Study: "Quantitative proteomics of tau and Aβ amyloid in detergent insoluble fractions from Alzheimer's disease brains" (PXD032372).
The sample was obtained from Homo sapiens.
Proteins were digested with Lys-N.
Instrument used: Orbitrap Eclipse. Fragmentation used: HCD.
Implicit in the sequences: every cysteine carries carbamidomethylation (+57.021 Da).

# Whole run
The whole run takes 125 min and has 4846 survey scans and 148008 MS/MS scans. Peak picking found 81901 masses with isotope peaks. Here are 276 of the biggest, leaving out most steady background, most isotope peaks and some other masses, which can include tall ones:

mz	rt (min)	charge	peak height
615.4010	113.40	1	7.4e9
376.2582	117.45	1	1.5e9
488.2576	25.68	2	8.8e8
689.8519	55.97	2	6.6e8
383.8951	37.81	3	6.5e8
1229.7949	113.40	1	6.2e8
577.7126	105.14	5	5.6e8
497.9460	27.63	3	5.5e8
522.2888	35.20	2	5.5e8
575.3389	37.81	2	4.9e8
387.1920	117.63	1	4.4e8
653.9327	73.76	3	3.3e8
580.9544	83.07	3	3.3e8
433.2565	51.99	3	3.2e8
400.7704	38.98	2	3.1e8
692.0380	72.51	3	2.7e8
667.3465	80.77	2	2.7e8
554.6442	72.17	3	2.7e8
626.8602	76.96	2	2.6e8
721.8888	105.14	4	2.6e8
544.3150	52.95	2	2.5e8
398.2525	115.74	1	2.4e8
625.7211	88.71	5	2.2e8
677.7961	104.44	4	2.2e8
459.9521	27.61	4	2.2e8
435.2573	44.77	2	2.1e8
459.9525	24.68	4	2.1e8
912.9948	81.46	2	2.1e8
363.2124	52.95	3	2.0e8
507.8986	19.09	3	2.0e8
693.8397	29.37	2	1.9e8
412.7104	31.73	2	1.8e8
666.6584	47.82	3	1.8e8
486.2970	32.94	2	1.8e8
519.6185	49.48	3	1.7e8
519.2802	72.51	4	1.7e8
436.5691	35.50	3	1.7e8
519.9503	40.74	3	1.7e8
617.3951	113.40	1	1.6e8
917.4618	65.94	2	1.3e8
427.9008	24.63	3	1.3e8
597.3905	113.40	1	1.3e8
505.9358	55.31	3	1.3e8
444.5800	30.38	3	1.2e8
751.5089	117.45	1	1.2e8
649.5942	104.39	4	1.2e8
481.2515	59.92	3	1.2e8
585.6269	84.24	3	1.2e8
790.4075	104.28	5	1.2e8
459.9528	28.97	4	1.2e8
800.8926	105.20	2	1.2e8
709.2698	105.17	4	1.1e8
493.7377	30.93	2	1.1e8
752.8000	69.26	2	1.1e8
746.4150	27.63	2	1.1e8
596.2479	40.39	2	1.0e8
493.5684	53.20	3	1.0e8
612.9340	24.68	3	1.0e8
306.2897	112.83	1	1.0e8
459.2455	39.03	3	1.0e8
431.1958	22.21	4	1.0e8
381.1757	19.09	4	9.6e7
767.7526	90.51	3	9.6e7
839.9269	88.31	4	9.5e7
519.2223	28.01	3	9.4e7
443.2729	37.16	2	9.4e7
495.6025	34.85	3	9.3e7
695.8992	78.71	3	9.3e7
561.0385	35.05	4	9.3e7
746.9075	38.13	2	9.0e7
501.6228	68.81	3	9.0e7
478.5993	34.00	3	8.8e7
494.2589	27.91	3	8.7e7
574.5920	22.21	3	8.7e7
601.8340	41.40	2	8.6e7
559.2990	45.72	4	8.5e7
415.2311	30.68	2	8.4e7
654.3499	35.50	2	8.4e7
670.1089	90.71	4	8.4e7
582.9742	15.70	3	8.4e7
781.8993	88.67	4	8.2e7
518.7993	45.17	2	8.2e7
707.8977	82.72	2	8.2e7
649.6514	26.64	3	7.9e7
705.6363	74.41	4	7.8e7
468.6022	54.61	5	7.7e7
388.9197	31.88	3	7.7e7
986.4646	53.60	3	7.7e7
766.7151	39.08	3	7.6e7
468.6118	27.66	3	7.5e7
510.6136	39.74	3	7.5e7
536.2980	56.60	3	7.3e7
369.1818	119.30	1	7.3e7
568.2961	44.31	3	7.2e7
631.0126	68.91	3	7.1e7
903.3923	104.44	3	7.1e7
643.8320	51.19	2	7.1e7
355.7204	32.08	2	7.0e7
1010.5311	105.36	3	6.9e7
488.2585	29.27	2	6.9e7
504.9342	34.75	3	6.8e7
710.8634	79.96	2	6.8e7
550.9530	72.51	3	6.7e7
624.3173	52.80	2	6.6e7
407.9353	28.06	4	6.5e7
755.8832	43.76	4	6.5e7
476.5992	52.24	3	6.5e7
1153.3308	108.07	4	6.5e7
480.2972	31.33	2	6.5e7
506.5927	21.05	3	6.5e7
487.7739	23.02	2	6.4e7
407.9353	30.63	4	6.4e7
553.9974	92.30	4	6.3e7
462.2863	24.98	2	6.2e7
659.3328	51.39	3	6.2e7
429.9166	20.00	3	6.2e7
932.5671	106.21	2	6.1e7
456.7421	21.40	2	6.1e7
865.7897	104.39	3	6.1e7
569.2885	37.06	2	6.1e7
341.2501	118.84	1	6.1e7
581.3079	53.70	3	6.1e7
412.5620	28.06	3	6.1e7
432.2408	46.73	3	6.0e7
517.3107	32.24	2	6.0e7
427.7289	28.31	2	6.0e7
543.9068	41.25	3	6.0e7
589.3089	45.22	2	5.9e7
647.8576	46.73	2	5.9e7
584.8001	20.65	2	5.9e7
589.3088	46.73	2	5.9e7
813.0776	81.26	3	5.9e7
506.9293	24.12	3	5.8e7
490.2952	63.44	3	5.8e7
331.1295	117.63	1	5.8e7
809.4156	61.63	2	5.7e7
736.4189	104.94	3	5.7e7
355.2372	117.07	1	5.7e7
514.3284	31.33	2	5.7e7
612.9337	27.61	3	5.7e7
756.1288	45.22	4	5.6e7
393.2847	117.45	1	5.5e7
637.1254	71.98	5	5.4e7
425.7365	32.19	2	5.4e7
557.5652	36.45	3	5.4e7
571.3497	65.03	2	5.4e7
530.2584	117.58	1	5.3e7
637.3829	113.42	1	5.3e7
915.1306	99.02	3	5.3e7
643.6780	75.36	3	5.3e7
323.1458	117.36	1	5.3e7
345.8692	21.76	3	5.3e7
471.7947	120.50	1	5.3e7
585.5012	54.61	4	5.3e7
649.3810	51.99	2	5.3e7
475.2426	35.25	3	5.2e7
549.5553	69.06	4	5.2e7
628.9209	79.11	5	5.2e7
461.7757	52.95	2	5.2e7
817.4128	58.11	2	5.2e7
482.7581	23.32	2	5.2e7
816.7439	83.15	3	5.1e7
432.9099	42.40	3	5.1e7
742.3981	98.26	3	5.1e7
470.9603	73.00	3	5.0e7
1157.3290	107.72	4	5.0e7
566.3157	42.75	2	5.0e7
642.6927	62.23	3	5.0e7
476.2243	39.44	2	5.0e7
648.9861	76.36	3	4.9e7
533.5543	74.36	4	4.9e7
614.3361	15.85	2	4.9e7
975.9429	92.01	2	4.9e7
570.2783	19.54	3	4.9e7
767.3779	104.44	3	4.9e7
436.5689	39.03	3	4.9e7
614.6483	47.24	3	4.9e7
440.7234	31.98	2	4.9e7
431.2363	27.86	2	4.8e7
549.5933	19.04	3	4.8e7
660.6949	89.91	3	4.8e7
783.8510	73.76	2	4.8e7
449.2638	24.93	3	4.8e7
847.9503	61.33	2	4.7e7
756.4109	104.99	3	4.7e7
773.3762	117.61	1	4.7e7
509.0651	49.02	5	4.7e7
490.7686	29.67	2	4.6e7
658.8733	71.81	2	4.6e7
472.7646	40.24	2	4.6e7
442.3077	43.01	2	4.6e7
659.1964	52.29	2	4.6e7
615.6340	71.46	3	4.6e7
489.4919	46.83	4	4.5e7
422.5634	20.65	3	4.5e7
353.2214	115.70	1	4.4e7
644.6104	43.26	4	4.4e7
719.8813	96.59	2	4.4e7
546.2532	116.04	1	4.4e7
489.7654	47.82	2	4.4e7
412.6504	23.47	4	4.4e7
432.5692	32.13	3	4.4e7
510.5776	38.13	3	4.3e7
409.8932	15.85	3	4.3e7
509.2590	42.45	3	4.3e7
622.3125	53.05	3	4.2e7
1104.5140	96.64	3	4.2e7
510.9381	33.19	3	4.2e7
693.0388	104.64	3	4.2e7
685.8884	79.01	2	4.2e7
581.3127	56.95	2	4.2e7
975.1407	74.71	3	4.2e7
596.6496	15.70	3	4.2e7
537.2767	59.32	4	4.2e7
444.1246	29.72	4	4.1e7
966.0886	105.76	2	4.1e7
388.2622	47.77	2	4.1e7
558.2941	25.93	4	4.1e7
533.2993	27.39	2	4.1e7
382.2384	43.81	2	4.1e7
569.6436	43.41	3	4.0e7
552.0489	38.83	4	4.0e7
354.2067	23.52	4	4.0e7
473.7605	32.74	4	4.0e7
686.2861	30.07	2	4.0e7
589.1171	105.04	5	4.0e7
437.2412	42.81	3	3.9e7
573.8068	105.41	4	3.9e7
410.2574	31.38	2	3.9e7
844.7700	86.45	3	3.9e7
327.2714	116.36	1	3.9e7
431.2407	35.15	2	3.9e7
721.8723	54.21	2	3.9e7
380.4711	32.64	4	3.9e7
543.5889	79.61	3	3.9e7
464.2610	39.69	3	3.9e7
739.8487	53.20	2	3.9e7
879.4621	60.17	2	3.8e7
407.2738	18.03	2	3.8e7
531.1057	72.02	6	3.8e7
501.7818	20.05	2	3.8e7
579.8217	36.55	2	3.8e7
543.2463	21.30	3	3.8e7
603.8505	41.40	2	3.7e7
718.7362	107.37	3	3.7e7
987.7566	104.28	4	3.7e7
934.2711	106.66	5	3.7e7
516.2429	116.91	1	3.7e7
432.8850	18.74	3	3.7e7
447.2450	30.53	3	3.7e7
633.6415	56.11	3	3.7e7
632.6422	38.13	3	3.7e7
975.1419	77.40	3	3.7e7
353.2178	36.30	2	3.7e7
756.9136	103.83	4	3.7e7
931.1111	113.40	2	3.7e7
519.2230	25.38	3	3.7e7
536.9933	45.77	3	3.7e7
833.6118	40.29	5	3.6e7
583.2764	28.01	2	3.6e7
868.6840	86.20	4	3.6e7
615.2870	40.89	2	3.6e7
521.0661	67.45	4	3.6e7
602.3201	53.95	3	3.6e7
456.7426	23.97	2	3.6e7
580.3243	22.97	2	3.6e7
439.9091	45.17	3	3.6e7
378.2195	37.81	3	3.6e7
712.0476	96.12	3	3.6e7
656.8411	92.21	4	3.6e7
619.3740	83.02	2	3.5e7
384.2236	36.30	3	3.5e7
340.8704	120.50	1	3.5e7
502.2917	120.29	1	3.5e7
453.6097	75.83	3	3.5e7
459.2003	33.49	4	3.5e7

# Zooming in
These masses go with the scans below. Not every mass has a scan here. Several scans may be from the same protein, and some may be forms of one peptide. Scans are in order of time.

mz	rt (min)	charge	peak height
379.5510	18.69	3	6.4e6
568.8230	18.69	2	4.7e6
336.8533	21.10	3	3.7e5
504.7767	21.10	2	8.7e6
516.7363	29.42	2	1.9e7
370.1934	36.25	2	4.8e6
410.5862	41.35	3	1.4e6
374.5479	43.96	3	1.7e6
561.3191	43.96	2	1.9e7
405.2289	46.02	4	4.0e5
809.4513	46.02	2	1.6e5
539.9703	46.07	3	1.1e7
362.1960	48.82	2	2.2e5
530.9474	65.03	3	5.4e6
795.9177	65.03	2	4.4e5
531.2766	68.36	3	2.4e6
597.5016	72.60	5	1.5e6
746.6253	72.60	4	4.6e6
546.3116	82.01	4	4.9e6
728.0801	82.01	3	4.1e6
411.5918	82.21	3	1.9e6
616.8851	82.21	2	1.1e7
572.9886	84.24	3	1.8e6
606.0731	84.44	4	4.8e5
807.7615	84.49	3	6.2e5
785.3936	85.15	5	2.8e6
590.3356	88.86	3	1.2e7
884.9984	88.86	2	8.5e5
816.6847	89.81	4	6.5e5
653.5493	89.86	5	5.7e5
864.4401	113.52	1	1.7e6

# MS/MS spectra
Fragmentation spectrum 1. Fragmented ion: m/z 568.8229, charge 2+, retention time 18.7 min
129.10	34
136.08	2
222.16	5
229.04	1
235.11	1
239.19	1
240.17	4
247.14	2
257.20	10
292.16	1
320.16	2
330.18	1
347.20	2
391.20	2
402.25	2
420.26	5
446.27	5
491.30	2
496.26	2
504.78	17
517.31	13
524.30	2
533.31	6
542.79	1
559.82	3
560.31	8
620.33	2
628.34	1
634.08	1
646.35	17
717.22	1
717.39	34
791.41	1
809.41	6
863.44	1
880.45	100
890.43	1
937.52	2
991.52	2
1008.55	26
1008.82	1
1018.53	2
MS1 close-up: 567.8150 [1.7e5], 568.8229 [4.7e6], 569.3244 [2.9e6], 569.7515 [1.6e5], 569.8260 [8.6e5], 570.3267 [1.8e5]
Annotated peaks:
880.45  y8
717.39  y7
1008.55  y9
504.78  y9++
646.35  y6
517.31  y5
257.20  b2
560.31  p-NH3++
446.27  y4
420.26  b3
240.17  b2-NH3
559.82  p-H2O++
402.25  b3-H2O
136.08  immonium Y
524.30  b9++
491.30  b4
347.20  y3
991.52  y9-NH3
496.26  y9-NH3++
330.18  y3-NH3
239.19  b2-H2O
628.34  y6-H2O
292.16  int KY
235.11  int YA
Proposed sequence: KKYAEAVTRA, probability 99%
Protein: Phosphoglycerate kinase 1 (PGK1, P00558)

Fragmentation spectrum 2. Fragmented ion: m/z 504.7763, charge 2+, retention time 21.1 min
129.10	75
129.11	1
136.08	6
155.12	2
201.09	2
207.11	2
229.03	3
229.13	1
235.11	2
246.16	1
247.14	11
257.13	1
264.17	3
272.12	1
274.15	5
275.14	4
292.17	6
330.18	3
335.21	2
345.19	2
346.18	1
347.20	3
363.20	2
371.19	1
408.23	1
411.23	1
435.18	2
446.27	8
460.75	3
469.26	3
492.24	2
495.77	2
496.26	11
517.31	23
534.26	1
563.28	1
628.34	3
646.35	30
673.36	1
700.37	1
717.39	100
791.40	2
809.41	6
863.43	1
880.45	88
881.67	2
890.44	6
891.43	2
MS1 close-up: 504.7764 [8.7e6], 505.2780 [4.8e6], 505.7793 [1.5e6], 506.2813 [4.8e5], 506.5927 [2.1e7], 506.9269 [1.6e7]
Compared with scan 1, the neutral mass is about 128.09 Da lighter. The peaks in common include scan 1's y3, y4, y5, y6, y7 and y8. Moved by the same mass: scan 1's b3 to 292.17 (b2 here), b4 to 363.20 (b3 here).
Annotated peaks:
717.39  y7
880.45  y8
646.35  y6
517.31  y5
496.26  p-NH3++
446.27  y4
136.08  immonium Y
292.17  b2
274.15  b2-H2O
275.14  b2-NH3
347.20  y3
264.17  a2
628.34  y6-H2O
330.18  y3-NH3
363.20  b3
345.19  b3-H2O
207.11  int YA-CO
495.77  p-H2O++
201.09  int AE
235.11  int YA
492.24  b4
435.18  int YAEA
335.21  a3
129.11  immonium R
229.13  y2-NH3
272.12  int AEA
346.18  b3-NH3
246.16  y2
563.28  b5
Proposed sequence: KYAEAVTRA, probability 99%
Protein: Phosphoglycerate kinase 1 (PGK1, P00558)

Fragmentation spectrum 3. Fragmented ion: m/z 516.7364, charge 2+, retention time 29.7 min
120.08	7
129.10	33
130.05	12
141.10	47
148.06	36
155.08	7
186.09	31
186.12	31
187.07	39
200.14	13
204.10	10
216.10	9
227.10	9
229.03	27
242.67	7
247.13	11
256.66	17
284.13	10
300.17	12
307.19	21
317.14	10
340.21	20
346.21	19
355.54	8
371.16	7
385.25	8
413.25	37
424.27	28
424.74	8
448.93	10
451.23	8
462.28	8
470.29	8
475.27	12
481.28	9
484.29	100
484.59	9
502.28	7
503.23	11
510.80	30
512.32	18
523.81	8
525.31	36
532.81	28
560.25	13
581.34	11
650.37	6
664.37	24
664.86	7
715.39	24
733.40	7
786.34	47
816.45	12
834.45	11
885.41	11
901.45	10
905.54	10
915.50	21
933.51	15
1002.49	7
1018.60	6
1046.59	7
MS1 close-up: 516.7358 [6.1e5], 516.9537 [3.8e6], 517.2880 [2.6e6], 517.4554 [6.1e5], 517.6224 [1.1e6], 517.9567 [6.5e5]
Annotated peaks:
786.34  b7
148.06  y1
560.25  b5
130.05  y1-H2O
247.13  y2
885.41  b8
503.23  b4
227.10  b2-NH3
Proposed sequence: KDCVGPEVE, probability 90%
Protein: Phosphoglycerate kinase 1 (PGK1, P00558)

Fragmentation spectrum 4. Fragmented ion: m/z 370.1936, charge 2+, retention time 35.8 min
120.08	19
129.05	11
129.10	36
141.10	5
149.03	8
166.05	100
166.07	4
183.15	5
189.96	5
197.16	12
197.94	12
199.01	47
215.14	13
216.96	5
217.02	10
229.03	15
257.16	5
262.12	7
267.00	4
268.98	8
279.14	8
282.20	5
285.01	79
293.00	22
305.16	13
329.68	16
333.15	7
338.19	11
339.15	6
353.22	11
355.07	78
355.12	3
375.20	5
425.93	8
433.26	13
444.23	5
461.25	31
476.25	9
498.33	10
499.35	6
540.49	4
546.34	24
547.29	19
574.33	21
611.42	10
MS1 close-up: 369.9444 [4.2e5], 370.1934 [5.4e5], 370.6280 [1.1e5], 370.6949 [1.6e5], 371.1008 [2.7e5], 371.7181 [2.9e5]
Annotated peaks:
166.05  y1
461.25  b5
546.34  a6
574.33  b6
547.29  y6-CH4SO
120.08  immonium F
215.14  y2-CH4SO
433.26  a5
338.19  p-CH4SO++
476.25  y5-CH4SO
279.14  y2
262.12  int GGF
333.15  int AGGF
444.23  b5-NH3
375.20  int GGFL
257.16  b3
Proposed sequence: KAGGFLM(ox), probability 95%
Protein: Phosphoglycerate kinase 1 (PGK1, P00558)

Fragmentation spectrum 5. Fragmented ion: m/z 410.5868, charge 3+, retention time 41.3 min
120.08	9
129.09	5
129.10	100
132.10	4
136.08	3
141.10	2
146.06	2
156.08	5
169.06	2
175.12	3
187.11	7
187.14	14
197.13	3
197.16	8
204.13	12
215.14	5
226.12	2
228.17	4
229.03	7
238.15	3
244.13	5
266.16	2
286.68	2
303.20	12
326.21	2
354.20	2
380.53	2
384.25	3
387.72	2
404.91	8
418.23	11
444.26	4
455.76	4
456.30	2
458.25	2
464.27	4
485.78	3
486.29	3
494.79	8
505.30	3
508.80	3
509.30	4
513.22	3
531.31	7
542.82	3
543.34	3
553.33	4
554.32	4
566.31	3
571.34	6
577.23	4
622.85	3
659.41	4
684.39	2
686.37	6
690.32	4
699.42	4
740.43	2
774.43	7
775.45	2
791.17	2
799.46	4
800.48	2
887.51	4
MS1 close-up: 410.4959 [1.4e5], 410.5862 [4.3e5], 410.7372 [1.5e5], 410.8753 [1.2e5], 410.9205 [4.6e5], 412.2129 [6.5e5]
Annotated peaks:
204.13  y2
303.20  y3
418.23  y4
404.91  p-NH3+++
494.79  y9++
774.43  y7
187.11  y2-NH3
531.31  y5
571.34  b5
455.76  b8-NH3++
444.26  y8++
554.32  b5-NH3
887.51  y8
659.41  y6
464.27  b8++
553.33  b5-H2O
486.29  y9-H2O++ isotope
542.82  y10-NH3++
485.78  y9-H2O++
505.30  b9-NH3++
326.21  b3-NH3
266.16  y5++
387.72  y7++
Proposed sequence: KLTLDKLDVKG, probability 99%
Protein: Phosphoglycerate kinase 1 (PGK1, P00558)

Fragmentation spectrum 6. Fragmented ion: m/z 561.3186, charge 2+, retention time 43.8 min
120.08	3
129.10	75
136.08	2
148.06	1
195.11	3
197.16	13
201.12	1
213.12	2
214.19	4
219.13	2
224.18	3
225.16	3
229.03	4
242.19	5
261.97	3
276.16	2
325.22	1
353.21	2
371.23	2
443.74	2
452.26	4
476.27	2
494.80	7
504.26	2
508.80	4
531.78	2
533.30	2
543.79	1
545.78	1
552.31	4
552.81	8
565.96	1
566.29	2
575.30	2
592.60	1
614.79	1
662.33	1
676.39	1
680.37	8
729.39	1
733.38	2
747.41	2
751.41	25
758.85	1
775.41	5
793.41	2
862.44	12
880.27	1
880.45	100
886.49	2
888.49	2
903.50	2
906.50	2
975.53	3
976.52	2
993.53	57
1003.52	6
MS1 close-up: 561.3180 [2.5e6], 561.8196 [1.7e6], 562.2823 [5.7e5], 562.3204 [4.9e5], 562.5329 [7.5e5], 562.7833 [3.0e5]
Annotated peaks:
880.45  y8
993.53  y9
751.41  y7
862.44  y8-H2O
552.81  p-NH3++
680.37  y6
242.19  b2
452.26  b8++
508.80  b9++
552.31  p-H2O++
214.19  a2
224.18  b2-H2O
975.53  y9-H2O
225.16  b2-NH3
120.08  immonium F
533.30  y5
903.50  b8
443.74  b8-NH3++
353.21  b3-H2O
219.13  y2
371.23  b3
504.26  int EAFR
201.12  y2-H2O
Proposed sequence: KIEAFRASLS, probability 99%
Protein: Phosphoglycerate kinase 1 (PGK1, P00558) (or a close relative)

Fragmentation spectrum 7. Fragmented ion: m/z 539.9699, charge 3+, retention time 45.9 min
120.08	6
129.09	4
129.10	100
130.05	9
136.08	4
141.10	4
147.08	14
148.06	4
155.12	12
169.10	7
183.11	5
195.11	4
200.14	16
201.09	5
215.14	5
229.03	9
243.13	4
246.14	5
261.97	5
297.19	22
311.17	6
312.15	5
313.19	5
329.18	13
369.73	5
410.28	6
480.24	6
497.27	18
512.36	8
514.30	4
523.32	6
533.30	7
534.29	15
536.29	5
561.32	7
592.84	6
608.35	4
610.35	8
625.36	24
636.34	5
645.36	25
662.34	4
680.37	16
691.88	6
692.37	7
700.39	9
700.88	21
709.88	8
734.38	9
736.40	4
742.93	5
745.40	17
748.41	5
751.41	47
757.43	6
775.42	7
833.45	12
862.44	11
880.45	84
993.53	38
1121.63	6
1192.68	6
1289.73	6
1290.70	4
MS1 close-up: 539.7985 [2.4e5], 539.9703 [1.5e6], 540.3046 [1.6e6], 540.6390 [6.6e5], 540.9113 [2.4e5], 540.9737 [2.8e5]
Against scan 6, this peptide measures about 496.27 Da heavier. The peaks in common include scan 6's y5, y6, y7, y8 and y9. Shifted by that mass, divided by the ion's charge: that scan's b8++ to 700.39 (b13++ here).
Annotated peaks:
880.45  y8
751.41  y7
993.53  y9
645.36  y12++
625.36  b6
297.19  int PAK
700.88  y13-H2O++
497.27  b5
745.40  y14++
680.37  y6
200.14  b2
534.29  p-NH3+++
329.18  b3
862.44  y8-H2O
734.38  y7-NH3
700.39  b13++
709.88  y13++
610.35  int PAKIEA
533.30  y5
561.32  y10++
169.10  int PA
480.24  b5-NH3
410.28  int PAKI
120.08  immonium F
691.88  b13-NH3++
1289.73  y12
1192.68  y11
1121.63  y10
311.17  b3-H2O
215.14  int IE-CO
369.73  b7++
313.19  b6++
312.15  b3-NH3
183.11  b2-NH3
201.09  int AE
748.41  b14-NH3++
608.35  b6-NH3
141.10  int PA-CO
736.40  y14-H2O++
243.13  int IE
Proposed sequence: KAEPAKIEAFRASLS, probability 99%
Protein: Phosphoglycerate kinase 1 (PGK1, P00558)

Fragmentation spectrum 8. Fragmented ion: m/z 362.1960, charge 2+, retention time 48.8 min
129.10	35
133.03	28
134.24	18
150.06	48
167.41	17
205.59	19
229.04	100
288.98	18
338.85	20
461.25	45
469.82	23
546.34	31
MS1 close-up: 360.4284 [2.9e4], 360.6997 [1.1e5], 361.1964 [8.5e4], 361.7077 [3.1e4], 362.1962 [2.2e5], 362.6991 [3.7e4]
Annotated peaks:
150.06  y1
461.25  b5
Proposed sequence: KAGGFLM, probability 90%
Protein: Phosphoglycerate kinase 1 (PGK1, P00558)

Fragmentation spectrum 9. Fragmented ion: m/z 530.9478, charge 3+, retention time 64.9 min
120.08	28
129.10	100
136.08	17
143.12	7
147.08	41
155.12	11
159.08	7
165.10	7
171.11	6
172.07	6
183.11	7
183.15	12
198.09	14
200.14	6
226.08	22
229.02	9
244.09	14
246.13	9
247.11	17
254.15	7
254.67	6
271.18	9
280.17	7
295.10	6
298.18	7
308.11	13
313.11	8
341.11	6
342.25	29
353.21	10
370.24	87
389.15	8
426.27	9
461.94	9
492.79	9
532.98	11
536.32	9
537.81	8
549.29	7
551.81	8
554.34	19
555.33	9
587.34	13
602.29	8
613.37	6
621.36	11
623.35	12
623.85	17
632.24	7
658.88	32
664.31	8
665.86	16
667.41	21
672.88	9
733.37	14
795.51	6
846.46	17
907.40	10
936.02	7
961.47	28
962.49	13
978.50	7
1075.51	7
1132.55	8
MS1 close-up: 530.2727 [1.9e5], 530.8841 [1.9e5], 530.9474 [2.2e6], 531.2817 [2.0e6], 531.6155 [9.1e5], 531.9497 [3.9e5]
Annotated peaks:
370.24  b4
147.08  y2
342.25  a4
120.08  immonium F
667.41  b7
554.34  b6
665.86  b12++
733.37  int PSIKFC
244.09  y3-NH3
907.40  y8-NH3
353.21  b4-NH3
536.32  b6-H2O
271.18  b3
426.27  int PSIK
551.81  b10++
389.15  int CLD
602.29  y11-H2O++
183.11  b2-NH3
632.24  y6-NH3
254.15  b3-NH3
280.17  int PSI-H2O
298.18  int PSI
549.29  int IKFC
200.14  b2
795.51  b8
Proposed sequence: KAAVPSIKFCLDNGA, probability 99%
Protein: Phosphoglycerate kinase 1 (PGK1, P00558)

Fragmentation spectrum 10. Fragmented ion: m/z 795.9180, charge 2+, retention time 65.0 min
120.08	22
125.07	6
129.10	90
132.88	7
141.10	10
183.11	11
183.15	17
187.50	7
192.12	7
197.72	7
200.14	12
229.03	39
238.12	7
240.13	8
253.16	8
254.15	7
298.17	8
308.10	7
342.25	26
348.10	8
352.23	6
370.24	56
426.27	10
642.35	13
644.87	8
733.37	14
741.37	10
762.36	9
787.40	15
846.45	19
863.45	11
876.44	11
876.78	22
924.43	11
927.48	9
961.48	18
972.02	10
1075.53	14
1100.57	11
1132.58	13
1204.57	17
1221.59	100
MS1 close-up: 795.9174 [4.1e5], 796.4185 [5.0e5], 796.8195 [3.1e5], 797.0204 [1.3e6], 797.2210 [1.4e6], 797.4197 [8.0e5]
Annotated peaks:
1221.59  y11
370.24  b4
342.25  a4
120.08  immonium F
1204.57  y11-NH3
787.40  p-NH3++
733.37  int PSIKFC
200.14  b2
924.43  y8
183.11  b2-NH3
253.16  b3-H2O
298.17  int PSI
254.15  b3-NH3
352.23  b4-H2O
Proposed sequence: KAAVPSIKFCLDNGA, probability 60%
Protein: Phosphoglycerate kinase 1 (PGK1, P00558), if the peptide is right

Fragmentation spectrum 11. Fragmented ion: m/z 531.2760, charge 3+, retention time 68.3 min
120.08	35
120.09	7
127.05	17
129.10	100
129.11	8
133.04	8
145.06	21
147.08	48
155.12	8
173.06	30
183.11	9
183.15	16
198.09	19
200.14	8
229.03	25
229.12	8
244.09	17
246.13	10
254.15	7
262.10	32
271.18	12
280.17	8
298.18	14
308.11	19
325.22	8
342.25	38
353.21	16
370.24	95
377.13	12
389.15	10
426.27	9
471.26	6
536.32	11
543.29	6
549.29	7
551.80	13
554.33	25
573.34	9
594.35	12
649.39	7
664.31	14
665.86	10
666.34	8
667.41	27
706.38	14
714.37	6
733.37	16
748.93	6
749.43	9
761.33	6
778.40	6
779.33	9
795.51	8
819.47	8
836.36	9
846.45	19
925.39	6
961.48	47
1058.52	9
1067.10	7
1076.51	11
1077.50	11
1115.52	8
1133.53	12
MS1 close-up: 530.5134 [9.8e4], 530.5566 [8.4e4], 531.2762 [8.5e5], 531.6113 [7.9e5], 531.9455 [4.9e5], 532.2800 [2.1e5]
Against scan 9, this peptide measures about 0.98 Da heavier. Recurring here: scan 9's b3, b4, b6, b7, b8, b10++, b12++ and y2.
Annotated peaks:
370.24  b4
147.08  y2
342.25  a4
120.08  immonium F
262.10  y3
667.41  b7
554.33  b6
244.09  y3-H2O
353.21  b4-NH3
733.37  int PSIKFC
298.18  int PSI
551.80  b10++
377.13  y4
271.18  b3
536.32  b6-H2O
389.15  int CLD
665.86  b12++
573.34  int PSIKF
426.27  int PSIK
183.11  b2-NH3
795.51  b8
280.17  int PSI-H2O
200.14  b2
133.04  immonium C(cam)
254.15  b3-NH3
549.29  int IKFC
714.37  b13-H2O++
925.39  y8
543.29  b10-NH3++
Proposed sequence: KAAVPSIKFCLDN(deam)GA, probability 99%
Protein: Phosphoglycerate kinase 1 (PGK1, P00558)

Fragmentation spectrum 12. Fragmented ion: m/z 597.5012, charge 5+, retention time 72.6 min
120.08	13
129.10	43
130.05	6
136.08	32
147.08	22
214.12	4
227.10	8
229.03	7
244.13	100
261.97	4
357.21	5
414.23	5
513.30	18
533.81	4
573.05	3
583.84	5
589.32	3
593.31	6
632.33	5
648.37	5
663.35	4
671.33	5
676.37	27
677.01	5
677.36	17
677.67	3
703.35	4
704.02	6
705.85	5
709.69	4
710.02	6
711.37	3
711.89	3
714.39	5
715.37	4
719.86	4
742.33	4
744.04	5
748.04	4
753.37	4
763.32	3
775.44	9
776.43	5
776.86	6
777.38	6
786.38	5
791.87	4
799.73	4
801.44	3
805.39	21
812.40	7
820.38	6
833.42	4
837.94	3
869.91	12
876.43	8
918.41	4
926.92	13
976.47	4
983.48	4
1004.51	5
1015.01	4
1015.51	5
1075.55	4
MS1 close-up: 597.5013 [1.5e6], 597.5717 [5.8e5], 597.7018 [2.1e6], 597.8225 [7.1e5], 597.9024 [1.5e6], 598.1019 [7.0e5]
Annotated peaks:
244.13  y2
136.08  immonium Y
676.37  b6
147.08  y1
805.39  b23+++
513.30  b5
120.08  immonium F
775.44  b7
876.43  b25+++
227.10  y2-NH3
710.02  b20+++ isotope
130.05  y1-NH3
414.23  b4
648.37  a6
357.21  y3
786.38  b22+++
1004.51  b9
753.37  b21+++
709.69  b20+++
214.12  int VN
1075.55  b10
Proposed sequence: KLGDVYVNDAFGTAHRAHSSMVGVNLPQ, probability 90%
Protein: Phosphoglycerate kinase 1 (PGK1, P00558)

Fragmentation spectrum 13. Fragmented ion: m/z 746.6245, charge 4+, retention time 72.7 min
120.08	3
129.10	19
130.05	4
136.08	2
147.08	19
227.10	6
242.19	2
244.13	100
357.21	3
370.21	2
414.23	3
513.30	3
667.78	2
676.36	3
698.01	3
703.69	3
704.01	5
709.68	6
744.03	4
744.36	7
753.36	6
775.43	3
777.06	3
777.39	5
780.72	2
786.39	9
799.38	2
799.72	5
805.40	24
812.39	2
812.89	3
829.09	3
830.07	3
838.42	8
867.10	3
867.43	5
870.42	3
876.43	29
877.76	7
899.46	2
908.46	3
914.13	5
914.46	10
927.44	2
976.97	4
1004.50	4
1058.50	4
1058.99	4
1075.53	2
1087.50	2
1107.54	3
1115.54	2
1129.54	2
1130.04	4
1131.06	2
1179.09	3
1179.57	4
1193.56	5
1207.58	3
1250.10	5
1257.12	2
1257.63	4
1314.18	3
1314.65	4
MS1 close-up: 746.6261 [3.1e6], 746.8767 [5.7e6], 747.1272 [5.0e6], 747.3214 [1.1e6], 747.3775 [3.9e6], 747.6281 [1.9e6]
The same neutral mass as scan 12, in a different charge state and at about the same time. The peaks in common include that scan's b20+++, b21+++, b22+++, b23+++, b25+++, y1, y2 and y3.
Annotated peaks:
244.13  y2
876.43  b25+++
805.40  b23+++
147.08  y1
914.46  b26+++ isotope
786.39  b22+++
838.42  b24+++
753.36  b21+++
709.68  b20+++
227.10  y2-NH3
914.13  b26+++
1058.50  b10-NH3
976.97  b18++
1130.04  b21++ isotope
1004.50  b9
130.05  y1-NH3
908.46  b17++
676.36  b6
357.21  y3
414.23  b4
1207.58  b23++
513.30  b5
120.08  immonium F
775.43  b7
1129.54  b21++
899.46  b17-H2O++
242.19  b2
1075.53  b10
1257.12  b24++
370.21  int VGVN
136.08  immonium Y
Proposed sequence: KLGDVYVNDAFGTAHRAHSSMVGVNLPQ, probability 99%
Protein: Phosphoglycerate kinase 1 (PGK1, P00558)

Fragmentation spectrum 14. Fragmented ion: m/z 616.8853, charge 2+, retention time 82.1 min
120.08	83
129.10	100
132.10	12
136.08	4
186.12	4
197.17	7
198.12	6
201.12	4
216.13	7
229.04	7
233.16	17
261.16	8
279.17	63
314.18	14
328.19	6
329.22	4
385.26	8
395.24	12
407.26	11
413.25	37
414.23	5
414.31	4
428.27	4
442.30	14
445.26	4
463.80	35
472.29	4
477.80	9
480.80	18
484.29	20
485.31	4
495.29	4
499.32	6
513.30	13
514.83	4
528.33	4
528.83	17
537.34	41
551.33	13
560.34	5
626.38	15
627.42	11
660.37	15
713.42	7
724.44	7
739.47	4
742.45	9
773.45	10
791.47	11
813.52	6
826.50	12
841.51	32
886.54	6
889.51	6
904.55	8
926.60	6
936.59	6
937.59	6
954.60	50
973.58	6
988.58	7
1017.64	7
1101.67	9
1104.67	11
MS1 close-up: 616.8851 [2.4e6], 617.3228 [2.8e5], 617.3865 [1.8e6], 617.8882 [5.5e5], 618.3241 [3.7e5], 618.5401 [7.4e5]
Annotated peaks:
120.08  immonium F
279.17  y2
954.60  b9
841.51  b8
442.30  b4
551.33  b10++
132.10  y1
627.42  b6
791.47  y7
1104.67  y10
773.45  y7-H2O
477.80  b9++
742.45  b7
1101.67  b10
261.16  y2-H2O
904.55  y8
216.13  b2
724.44  b7-H2O
1017.64  y9
886.54  y8-H2O
926.60  a9
328.19  int DVL
499.32  b5
936.59  b9-H2O
198.12  b2-H2O
813.52  a8
414.23  int LGKD
414.31  a4
186.12  int GK
201.12  int SL
329.22  b3
Proposed sequence: KSLLGKDVLFL, probability 99%
Protein: Phosphoglycerate kinase 1 (PGK1, P00558) (or a close relative)

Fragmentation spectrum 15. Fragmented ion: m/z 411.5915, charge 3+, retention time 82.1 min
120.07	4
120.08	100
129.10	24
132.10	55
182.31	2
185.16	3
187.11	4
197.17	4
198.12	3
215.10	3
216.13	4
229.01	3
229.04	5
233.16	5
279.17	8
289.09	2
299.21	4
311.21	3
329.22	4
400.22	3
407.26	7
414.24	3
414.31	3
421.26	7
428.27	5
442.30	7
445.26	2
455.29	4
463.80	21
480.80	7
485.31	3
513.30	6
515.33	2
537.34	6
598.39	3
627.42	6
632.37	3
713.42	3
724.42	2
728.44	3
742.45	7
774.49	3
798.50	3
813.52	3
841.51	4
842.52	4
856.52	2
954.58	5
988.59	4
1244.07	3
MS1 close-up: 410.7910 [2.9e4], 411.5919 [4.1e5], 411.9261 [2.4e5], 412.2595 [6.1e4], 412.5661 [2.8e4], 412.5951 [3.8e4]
The same neutral mass as scan 14, at another charge and at about the same time. The peaks in common include that scan's b3, b4, b6, b7, b8, b9, y1 and y2.
Annotated peaks:
120.08  immonium F
132.10  y1
279.17  y2
442.30  b4
421.26  b8++
742.45  b7
627.42  b6
954.58  b9
216.13  b2
329.22  b3
187.11  int DV-CO
299.21  int LGK
841.51  b8
215.10  int DV
414.31  a4
311.21  b3-H2O
400.22  int GKDV
198.12  b2-H2O
414.24  int LGKD
813.52  a8
Proposed sequence: KSLLGKDVLFL, probability 99%
Protein: Phosphoglycerate kinase 1 (PGK1, P00558) (or a close relative)

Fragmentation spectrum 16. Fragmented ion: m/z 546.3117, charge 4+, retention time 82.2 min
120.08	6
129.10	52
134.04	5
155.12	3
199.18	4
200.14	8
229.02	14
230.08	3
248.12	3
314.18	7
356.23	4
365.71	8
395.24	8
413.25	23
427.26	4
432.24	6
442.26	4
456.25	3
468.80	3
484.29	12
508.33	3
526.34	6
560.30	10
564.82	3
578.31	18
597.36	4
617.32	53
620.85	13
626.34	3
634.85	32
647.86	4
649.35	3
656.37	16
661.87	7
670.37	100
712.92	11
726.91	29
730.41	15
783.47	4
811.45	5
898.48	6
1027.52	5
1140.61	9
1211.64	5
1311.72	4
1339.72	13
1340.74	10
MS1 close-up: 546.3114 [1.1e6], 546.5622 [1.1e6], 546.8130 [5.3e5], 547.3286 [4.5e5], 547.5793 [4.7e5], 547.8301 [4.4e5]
Annotated peaks:
670.37  b12++
617.32  y7
634.85  b11++
726.91  b13++
578.31  b10++
730.41  y8
560.30  y6
200.14  b2
365.71  y8++
314.18  int GGAK
661.87  b12-NH3++
432.24  y4
120.08  immonium F
134.04  y1
356.23  int GAKV
442.26  b4
626.34  b6
456.25  b8++
Proposed sequence: KALESPERPFLAILGGAKVAD, probability 99%
Protein: Phosphoglycerate kinase 1 (PGK1, P00558)

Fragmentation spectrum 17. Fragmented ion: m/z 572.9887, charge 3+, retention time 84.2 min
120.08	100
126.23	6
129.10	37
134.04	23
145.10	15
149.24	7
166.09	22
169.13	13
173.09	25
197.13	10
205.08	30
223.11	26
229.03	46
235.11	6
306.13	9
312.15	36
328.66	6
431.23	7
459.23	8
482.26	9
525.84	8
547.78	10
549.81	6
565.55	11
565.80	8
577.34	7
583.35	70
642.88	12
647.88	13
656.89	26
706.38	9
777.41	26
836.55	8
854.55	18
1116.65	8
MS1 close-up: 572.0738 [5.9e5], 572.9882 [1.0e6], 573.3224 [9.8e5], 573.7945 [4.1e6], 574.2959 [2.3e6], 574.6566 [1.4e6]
Annotated peaks:
120.08  immonium F
583.35  b11++
312.15  int PVD
205.08  y2
656.89  b12++
173.09  int TA
134.04  y1
854.55  b8
145.10  int TA-CO
169.13  int PV-CO
647.88  b12-H2O++
197.13  int PV
306.13  y3
525.84  b10++
836.55  b8-H2O
459.23  int PVDF
Proposed sequence: KNGVKITLPVDFVTAD, probability 90%
Protein: Phosphoglycerate kinase 1 (PGK1, P00558)

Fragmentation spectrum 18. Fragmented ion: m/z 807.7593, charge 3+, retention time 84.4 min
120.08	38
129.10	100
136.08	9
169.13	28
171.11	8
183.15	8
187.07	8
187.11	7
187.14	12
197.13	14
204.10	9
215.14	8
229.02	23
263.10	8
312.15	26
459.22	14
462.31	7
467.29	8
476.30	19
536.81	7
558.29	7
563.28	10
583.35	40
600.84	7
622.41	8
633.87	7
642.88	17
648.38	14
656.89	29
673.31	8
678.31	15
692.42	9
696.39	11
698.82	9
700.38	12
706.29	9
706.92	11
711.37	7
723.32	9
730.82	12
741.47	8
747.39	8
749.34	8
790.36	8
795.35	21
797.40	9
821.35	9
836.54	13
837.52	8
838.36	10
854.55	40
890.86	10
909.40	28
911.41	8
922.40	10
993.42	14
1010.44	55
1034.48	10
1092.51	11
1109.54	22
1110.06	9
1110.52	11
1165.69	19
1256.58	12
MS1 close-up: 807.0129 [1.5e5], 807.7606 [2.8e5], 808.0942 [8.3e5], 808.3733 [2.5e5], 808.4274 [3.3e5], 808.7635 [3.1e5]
Against scan 17, the neutral mass is about 704.31 Da heavier. Recurring here: that scan's b8, b11++ and b12++. Shifted by that mass: scan 17's y1 to 838.36 (y7 here), y2 to 909.40 (y8 here), y3 to 1010.44 (y9 here).
Annotated peaks:
1010.44  y9
854.55  b8
583.35  b11++
120.08  immonium F
656.89  b12++
169.13  int PV-CO
909.40  y8
312.15  int PVD
476.30  b9++
1165.69  b11
459.22  int PVDF
993.42  y9-NH3
197.13  int PV
648.38  b12-NH3++
836.54  b8-H2O
1256.58  y11
187.14  int IT-CO
838.36  y7
821.35  y7-NH3
204.10  y2
706.29  y6-NH3
723.32  y6
837.52  b8-NH3
263.10  int DF
467.29  b9-H2O++
741.47  b7
215.14  int IT
622.41  b6-H2O
187.07  y2-NH3
558.29  int PVDFV
Proposed sequence: KNGVKITLPVDFVTADKFDENA, probability 90%
Protein: Phosphoglycerate kinase 1 (PGK1, P00558)

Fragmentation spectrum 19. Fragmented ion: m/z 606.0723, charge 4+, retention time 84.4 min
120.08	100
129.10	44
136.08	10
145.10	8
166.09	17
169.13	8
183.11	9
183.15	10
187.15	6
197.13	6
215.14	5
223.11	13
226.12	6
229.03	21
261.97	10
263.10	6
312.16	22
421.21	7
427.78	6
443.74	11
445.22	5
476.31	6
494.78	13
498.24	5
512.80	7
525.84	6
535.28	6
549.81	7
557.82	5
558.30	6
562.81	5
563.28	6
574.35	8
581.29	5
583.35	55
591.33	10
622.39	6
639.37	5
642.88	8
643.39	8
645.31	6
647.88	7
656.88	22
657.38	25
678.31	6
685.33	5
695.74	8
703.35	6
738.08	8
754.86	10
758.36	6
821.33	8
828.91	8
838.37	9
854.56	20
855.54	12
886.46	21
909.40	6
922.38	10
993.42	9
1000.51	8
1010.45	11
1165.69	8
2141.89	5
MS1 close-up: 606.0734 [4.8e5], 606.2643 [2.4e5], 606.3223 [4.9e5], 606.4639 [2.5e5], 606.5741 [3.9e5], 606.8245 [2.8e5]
The same neutral mass as scan 18, at another charge and at about the same time. Shared peaks include scan 18's b8, b9++, b11, b11++, b12++, y7, y8 and y9.
Annotated peaks:
120.08  immonium F
583.35  b11++
657.38  b12++ isotope
312.16  int PVD
656.88  b12++
854.56  b8
1010.45  y9
993.42  y9-NH3
838.37  y7
1165.69  b11
821.33  y7-NH3
574.35  b11-H2O++
647.88  b12-H2O++
476.31  b9++
909.40  y8
226.12  b2-NH3
525.84  b10++
427.78  b8++
Proposed sequence: KNGVKITLPVDFVTADKFDENA, probability 90%
Protein: Phosphoglycerate kinase 1 (PGK1, P00558)

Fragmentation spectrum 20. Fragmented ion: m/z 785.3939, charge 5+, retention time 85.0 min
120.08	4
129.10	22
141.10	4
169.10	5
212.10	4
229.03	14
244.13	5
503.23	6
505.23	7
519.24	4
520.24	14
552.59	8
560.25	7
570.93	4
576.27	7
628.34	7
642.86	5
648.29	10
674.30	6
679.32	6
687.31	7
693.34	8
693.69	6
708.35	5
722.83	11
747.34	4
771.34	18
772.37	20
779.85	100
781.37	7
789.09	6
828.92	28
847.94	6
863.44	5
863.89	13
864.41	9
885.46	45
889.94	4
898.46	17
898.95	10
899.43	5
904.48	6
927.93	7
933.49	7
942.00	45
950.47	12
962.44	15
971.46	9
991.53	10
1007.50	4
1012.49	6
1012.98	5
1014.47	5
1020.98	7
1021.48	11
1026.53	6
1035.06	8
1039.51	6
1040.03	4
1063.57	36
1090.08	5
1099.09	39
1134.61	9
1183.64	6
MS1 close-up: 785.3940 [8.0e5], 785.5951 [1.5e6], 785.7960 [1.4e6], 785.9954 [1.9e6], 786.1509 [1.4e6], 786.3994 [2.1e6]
Annotated peaks:
779.85  b14++
942.00  y16++
885.46  y15++
1099.09  y20++
1063.57  y19++
828.92  y14++
772.37  y13++
771.34  b14-NH3++
962.44  b19-H2O++
520.24  b14+++
863.89  b16++
1021.48  b20++ isotope
722.83  b13++
648.29  y6
991.53  y17++
1134.61  y21++
971.46  b19++
552.59  b15+++
1035.06  y18++
560.25  b5
927.93  b18++
687.31  b12++
933.49  y16-NH3++
1020.98  b20++
628.34  y16+++
576.27  b16+++
503.23  b4
789.09  y22+++
1026.53  y18-NH3++
899.43  b17++
244.13  b2
1014.47  b9
169.10  int PA
1090.08  y20-H2O++
747.34  y7
120.08  immonium F
212.10  int NP
141.10  int PA-CO
519.24  y5
Proposed sequence: KDCVGPEVEKACANPAAGSVILLENLRFHVEEEGKG, probability 99%
Protein: Phosphoglycerate kinase 1 (PGK1, P00558)

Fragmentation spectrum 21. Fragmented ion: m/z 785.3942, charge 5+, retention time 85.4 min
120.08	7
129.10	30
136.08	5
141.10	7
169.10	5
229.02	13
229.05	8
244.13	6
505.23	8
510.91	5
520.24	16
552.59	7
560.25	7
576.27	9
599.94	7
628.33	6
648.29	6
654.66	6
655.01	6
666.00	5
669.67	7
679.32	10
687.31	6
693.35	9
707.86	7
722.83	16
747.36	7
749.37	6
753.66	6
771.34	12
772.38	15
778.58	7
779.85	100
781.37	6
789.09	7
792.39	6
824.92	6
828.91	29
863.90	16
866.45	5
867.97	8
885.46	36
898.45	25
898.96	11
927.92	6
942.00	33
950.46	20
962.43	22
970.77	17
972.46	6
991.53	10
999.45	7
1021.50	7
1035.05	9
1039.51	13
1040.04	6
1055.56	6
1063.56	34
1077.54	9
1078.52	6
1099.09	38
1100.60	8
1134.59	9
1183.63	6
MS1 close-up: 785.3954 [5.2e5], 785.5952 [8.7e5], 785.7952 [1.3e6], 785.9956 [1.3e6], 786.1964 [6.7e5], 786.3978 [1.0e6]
The same precursor as scan 20 and at about the same time. Recurring here: that scan's y16++, y16+++, y17++, y18++, y19++, y20++, y21++ and y22+++.
Annotated peaks:
779.85  b14++
1099.09  y20++
885.46  y15++
1063.56  y19++
942.00  y16++
828.91  y14++
962.43  b19-H2O++
520.24  b14+++
722.83  b13++
863.90  b16++
772.38  y13++
771.34  b14-NH3++
991.53  y17++
1035.05  y18++
576.27  b16+++
1077.54  b21++
1134.59  y21++
789.09  y22+++
747.36  y7
599.94  b17+++
120.08  immonium F
560.25  b5
552.59  b15+++
707.86  y12++
141.10  int PA-CO
648.29  y6
628.33  y16+++
927.92  b18++
244.13  b2
687.31  b12++
169.10  int PA
Proposed sequence: KDCVGPEVEKACANPAAGSVILLENLRFHVEEEGKG, probability 90%
Protein: Phosphoglycerate kinase 1 (PGK1, P00558)

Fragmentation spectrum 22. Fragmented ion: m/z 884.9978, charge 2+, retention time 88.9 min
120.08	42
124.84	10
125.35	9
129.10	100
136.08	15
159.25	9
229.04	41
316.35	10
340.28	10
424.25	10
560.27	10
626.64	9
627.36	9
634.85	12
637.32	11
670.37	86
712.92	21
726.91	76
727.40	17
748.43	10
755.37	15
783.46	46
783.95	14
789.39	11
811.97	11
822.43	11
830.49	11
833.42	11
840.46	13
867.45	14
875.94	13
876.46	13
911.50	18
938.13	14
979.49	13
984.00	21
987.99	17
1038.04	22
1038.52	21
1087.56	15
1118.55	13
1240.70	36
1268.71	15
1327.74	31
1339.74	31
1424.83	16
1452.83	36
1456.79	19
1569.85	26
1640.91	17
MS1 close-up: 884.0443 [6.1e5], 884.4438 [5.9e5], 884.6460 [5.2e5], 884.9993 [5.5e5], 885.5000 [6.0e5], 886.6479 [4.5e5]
Against scan 16, this peptide measures about 413.24 Da lighter. Recurring here: that scan's b11++, b12++ and b13++.
Annotated peaks:
670.37  b12++
726.91  b13++
783.46  b14++
120.08  immonium F
1452.83  b13
1240.70  y12
1339.74  b12
1327.74  y13
1569.85  y15
1456.79  y14
911.50  b8
1640.91  y16
1424.83  a13
1268.71  b11
634.85  b11++
811.97  b15++
424.25  b4-H2O
Proposed sequence: KALESPERPFLAILGGA, probability 99%
Protein: Phosphoglycerate kinase 1 (PGK1, P00558)

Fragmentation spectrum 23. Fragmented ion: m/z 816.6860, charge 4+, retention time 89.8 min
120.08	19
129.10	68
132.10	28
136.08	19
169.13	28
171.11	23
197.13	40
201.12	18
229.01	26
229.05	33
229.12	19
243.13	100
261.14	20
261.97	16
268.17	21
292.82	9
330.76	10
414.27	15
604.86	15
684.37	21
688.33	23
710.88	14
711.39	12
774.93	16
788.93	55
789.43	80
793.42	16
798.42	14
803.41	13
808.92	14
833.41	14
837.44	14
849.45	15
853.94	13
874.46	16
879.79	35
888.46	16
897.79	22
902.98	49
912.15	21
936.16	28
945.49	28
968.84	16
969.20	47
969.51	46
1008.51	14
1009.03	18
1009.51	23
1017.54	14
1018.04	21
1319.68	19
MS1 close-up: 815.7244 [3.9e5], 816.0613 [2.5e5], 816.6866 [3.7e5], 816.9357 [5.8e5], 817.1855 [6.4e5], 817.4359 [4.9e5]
Annotated peaks:
243.13  y2-H2O
789.43  b15++ isotope
788.93  b15++
902.98  b17++
879.79  b24+++
132.10  y1
912.15  b25+++
268.17  int PVA
261.14  y2
136.08  immonium Y
1009.03  b19++
968.84  b27+++
604.86  b11++
414.27  b4
710.88  b13++
Proposed sequence: KSVVLMSHLGRPDGVPMPDKYSLEPVAVEL, probability 90%
Protein: Phosphoglycerate kinase 1 (PGK1, P00558)

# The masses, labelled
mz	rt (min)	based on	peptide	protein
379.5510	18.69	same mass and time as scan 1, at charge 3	KKYAEAVTRA	PGK1
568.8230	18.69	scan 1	KKYAEAVTRA	PGK1
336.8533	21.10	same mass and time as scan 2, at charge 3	KYAEAVTRA	PGK1
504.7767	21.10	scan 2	KYAEAVTRA	PGK1
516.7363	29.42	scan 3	KDCVGPEVE	PGK1
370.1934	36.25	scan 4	KAGGFLM(ox)	PGK1
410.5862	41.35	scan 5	KLTLDKLDVKG	PGK1
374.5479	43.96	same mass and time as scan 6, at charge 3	KIEAFRASLS	PGK1 (or a close relative)
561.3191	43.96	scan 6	KIEAFRASLS	PGK1 (or a close relative)
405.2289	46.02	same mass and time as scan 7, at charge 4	KAEPAKIEAFRASLS	PGK1
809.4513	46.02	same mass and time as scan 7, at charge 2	KAEPAKIEAFRASLS	PGK1
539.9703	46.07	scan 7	KAEPAKIEAFRASLS	PGK1
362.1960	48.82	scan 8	KAGGFLM	PGK1
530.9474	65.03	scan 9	KAAVPSIKFCLDNGA	PGK1
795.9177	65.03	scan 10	KAAVPSIKFCLDNGA (uncertain)	PGK1, if the peptide is right
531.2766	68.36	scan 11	KAAVPSIKFCLDN(deam)GA	PGK1
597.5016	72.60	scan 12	KLGDVYVNDAFGTAHRAHSSMVGVNLPQ	PGK1
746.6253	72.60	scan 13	KLGDVYVNDAFGTAHRAHSSMVGVNLPQ	PGK1
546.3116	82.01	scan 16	KALESPERPFLAILGGAKVAD	PGK1
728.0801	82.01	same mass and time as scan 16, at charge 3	KALESPERPFLAILGGAKVAD	PGK1
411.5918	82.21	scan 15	KSLLGKDVLFL	PGK1 (or a close relative)
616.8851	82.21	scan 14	KSLLGKDVLFL	PGK1 (or a close relative)
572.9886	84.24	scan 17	KNGVKITLPVDFVTAD	PGK1
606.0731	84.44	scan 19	KNGVKITLPVDFVTADKFDENA	PGK1
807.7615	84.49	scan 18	KNGVKITLPVDFVTADKFDENA	PGK1
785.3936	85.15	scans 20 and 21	KDCVGPEVEKACANPAAGSVILLENLRFHVEEEGKG	PGK1
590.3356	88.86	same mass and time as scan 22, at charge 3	KALESPERPFLAILGGA	PGK1
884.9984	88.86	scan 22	KALESPERPFLAILGGA	PGK1
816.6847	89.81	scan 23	KSVVLMSHLGRPDGVPMPDKYSLEPVAVEL	PGK1
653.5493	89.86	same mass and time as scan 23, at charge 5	KSVVLMSHLGRPDGVPMPDKYSLEPVAVEL	PGK1
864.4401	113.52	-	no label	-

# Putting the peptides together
- Scans 1, 2, 3, 4, 5, 6, 7, 8, 9, 11, 12, 13, 14, 15, 16, 17, 18, 19, 20, 21, 22 and 23: 16 peptides of Phosphoglycerate kinase 1 (PGK1, P00558). These scans cover residues 6-16, 41-132, 141-190, 199-219, 275-296 and 322-331 of its 417 residues. 2 of the peptides could also come from a close relative. Scan 10 may belong here too.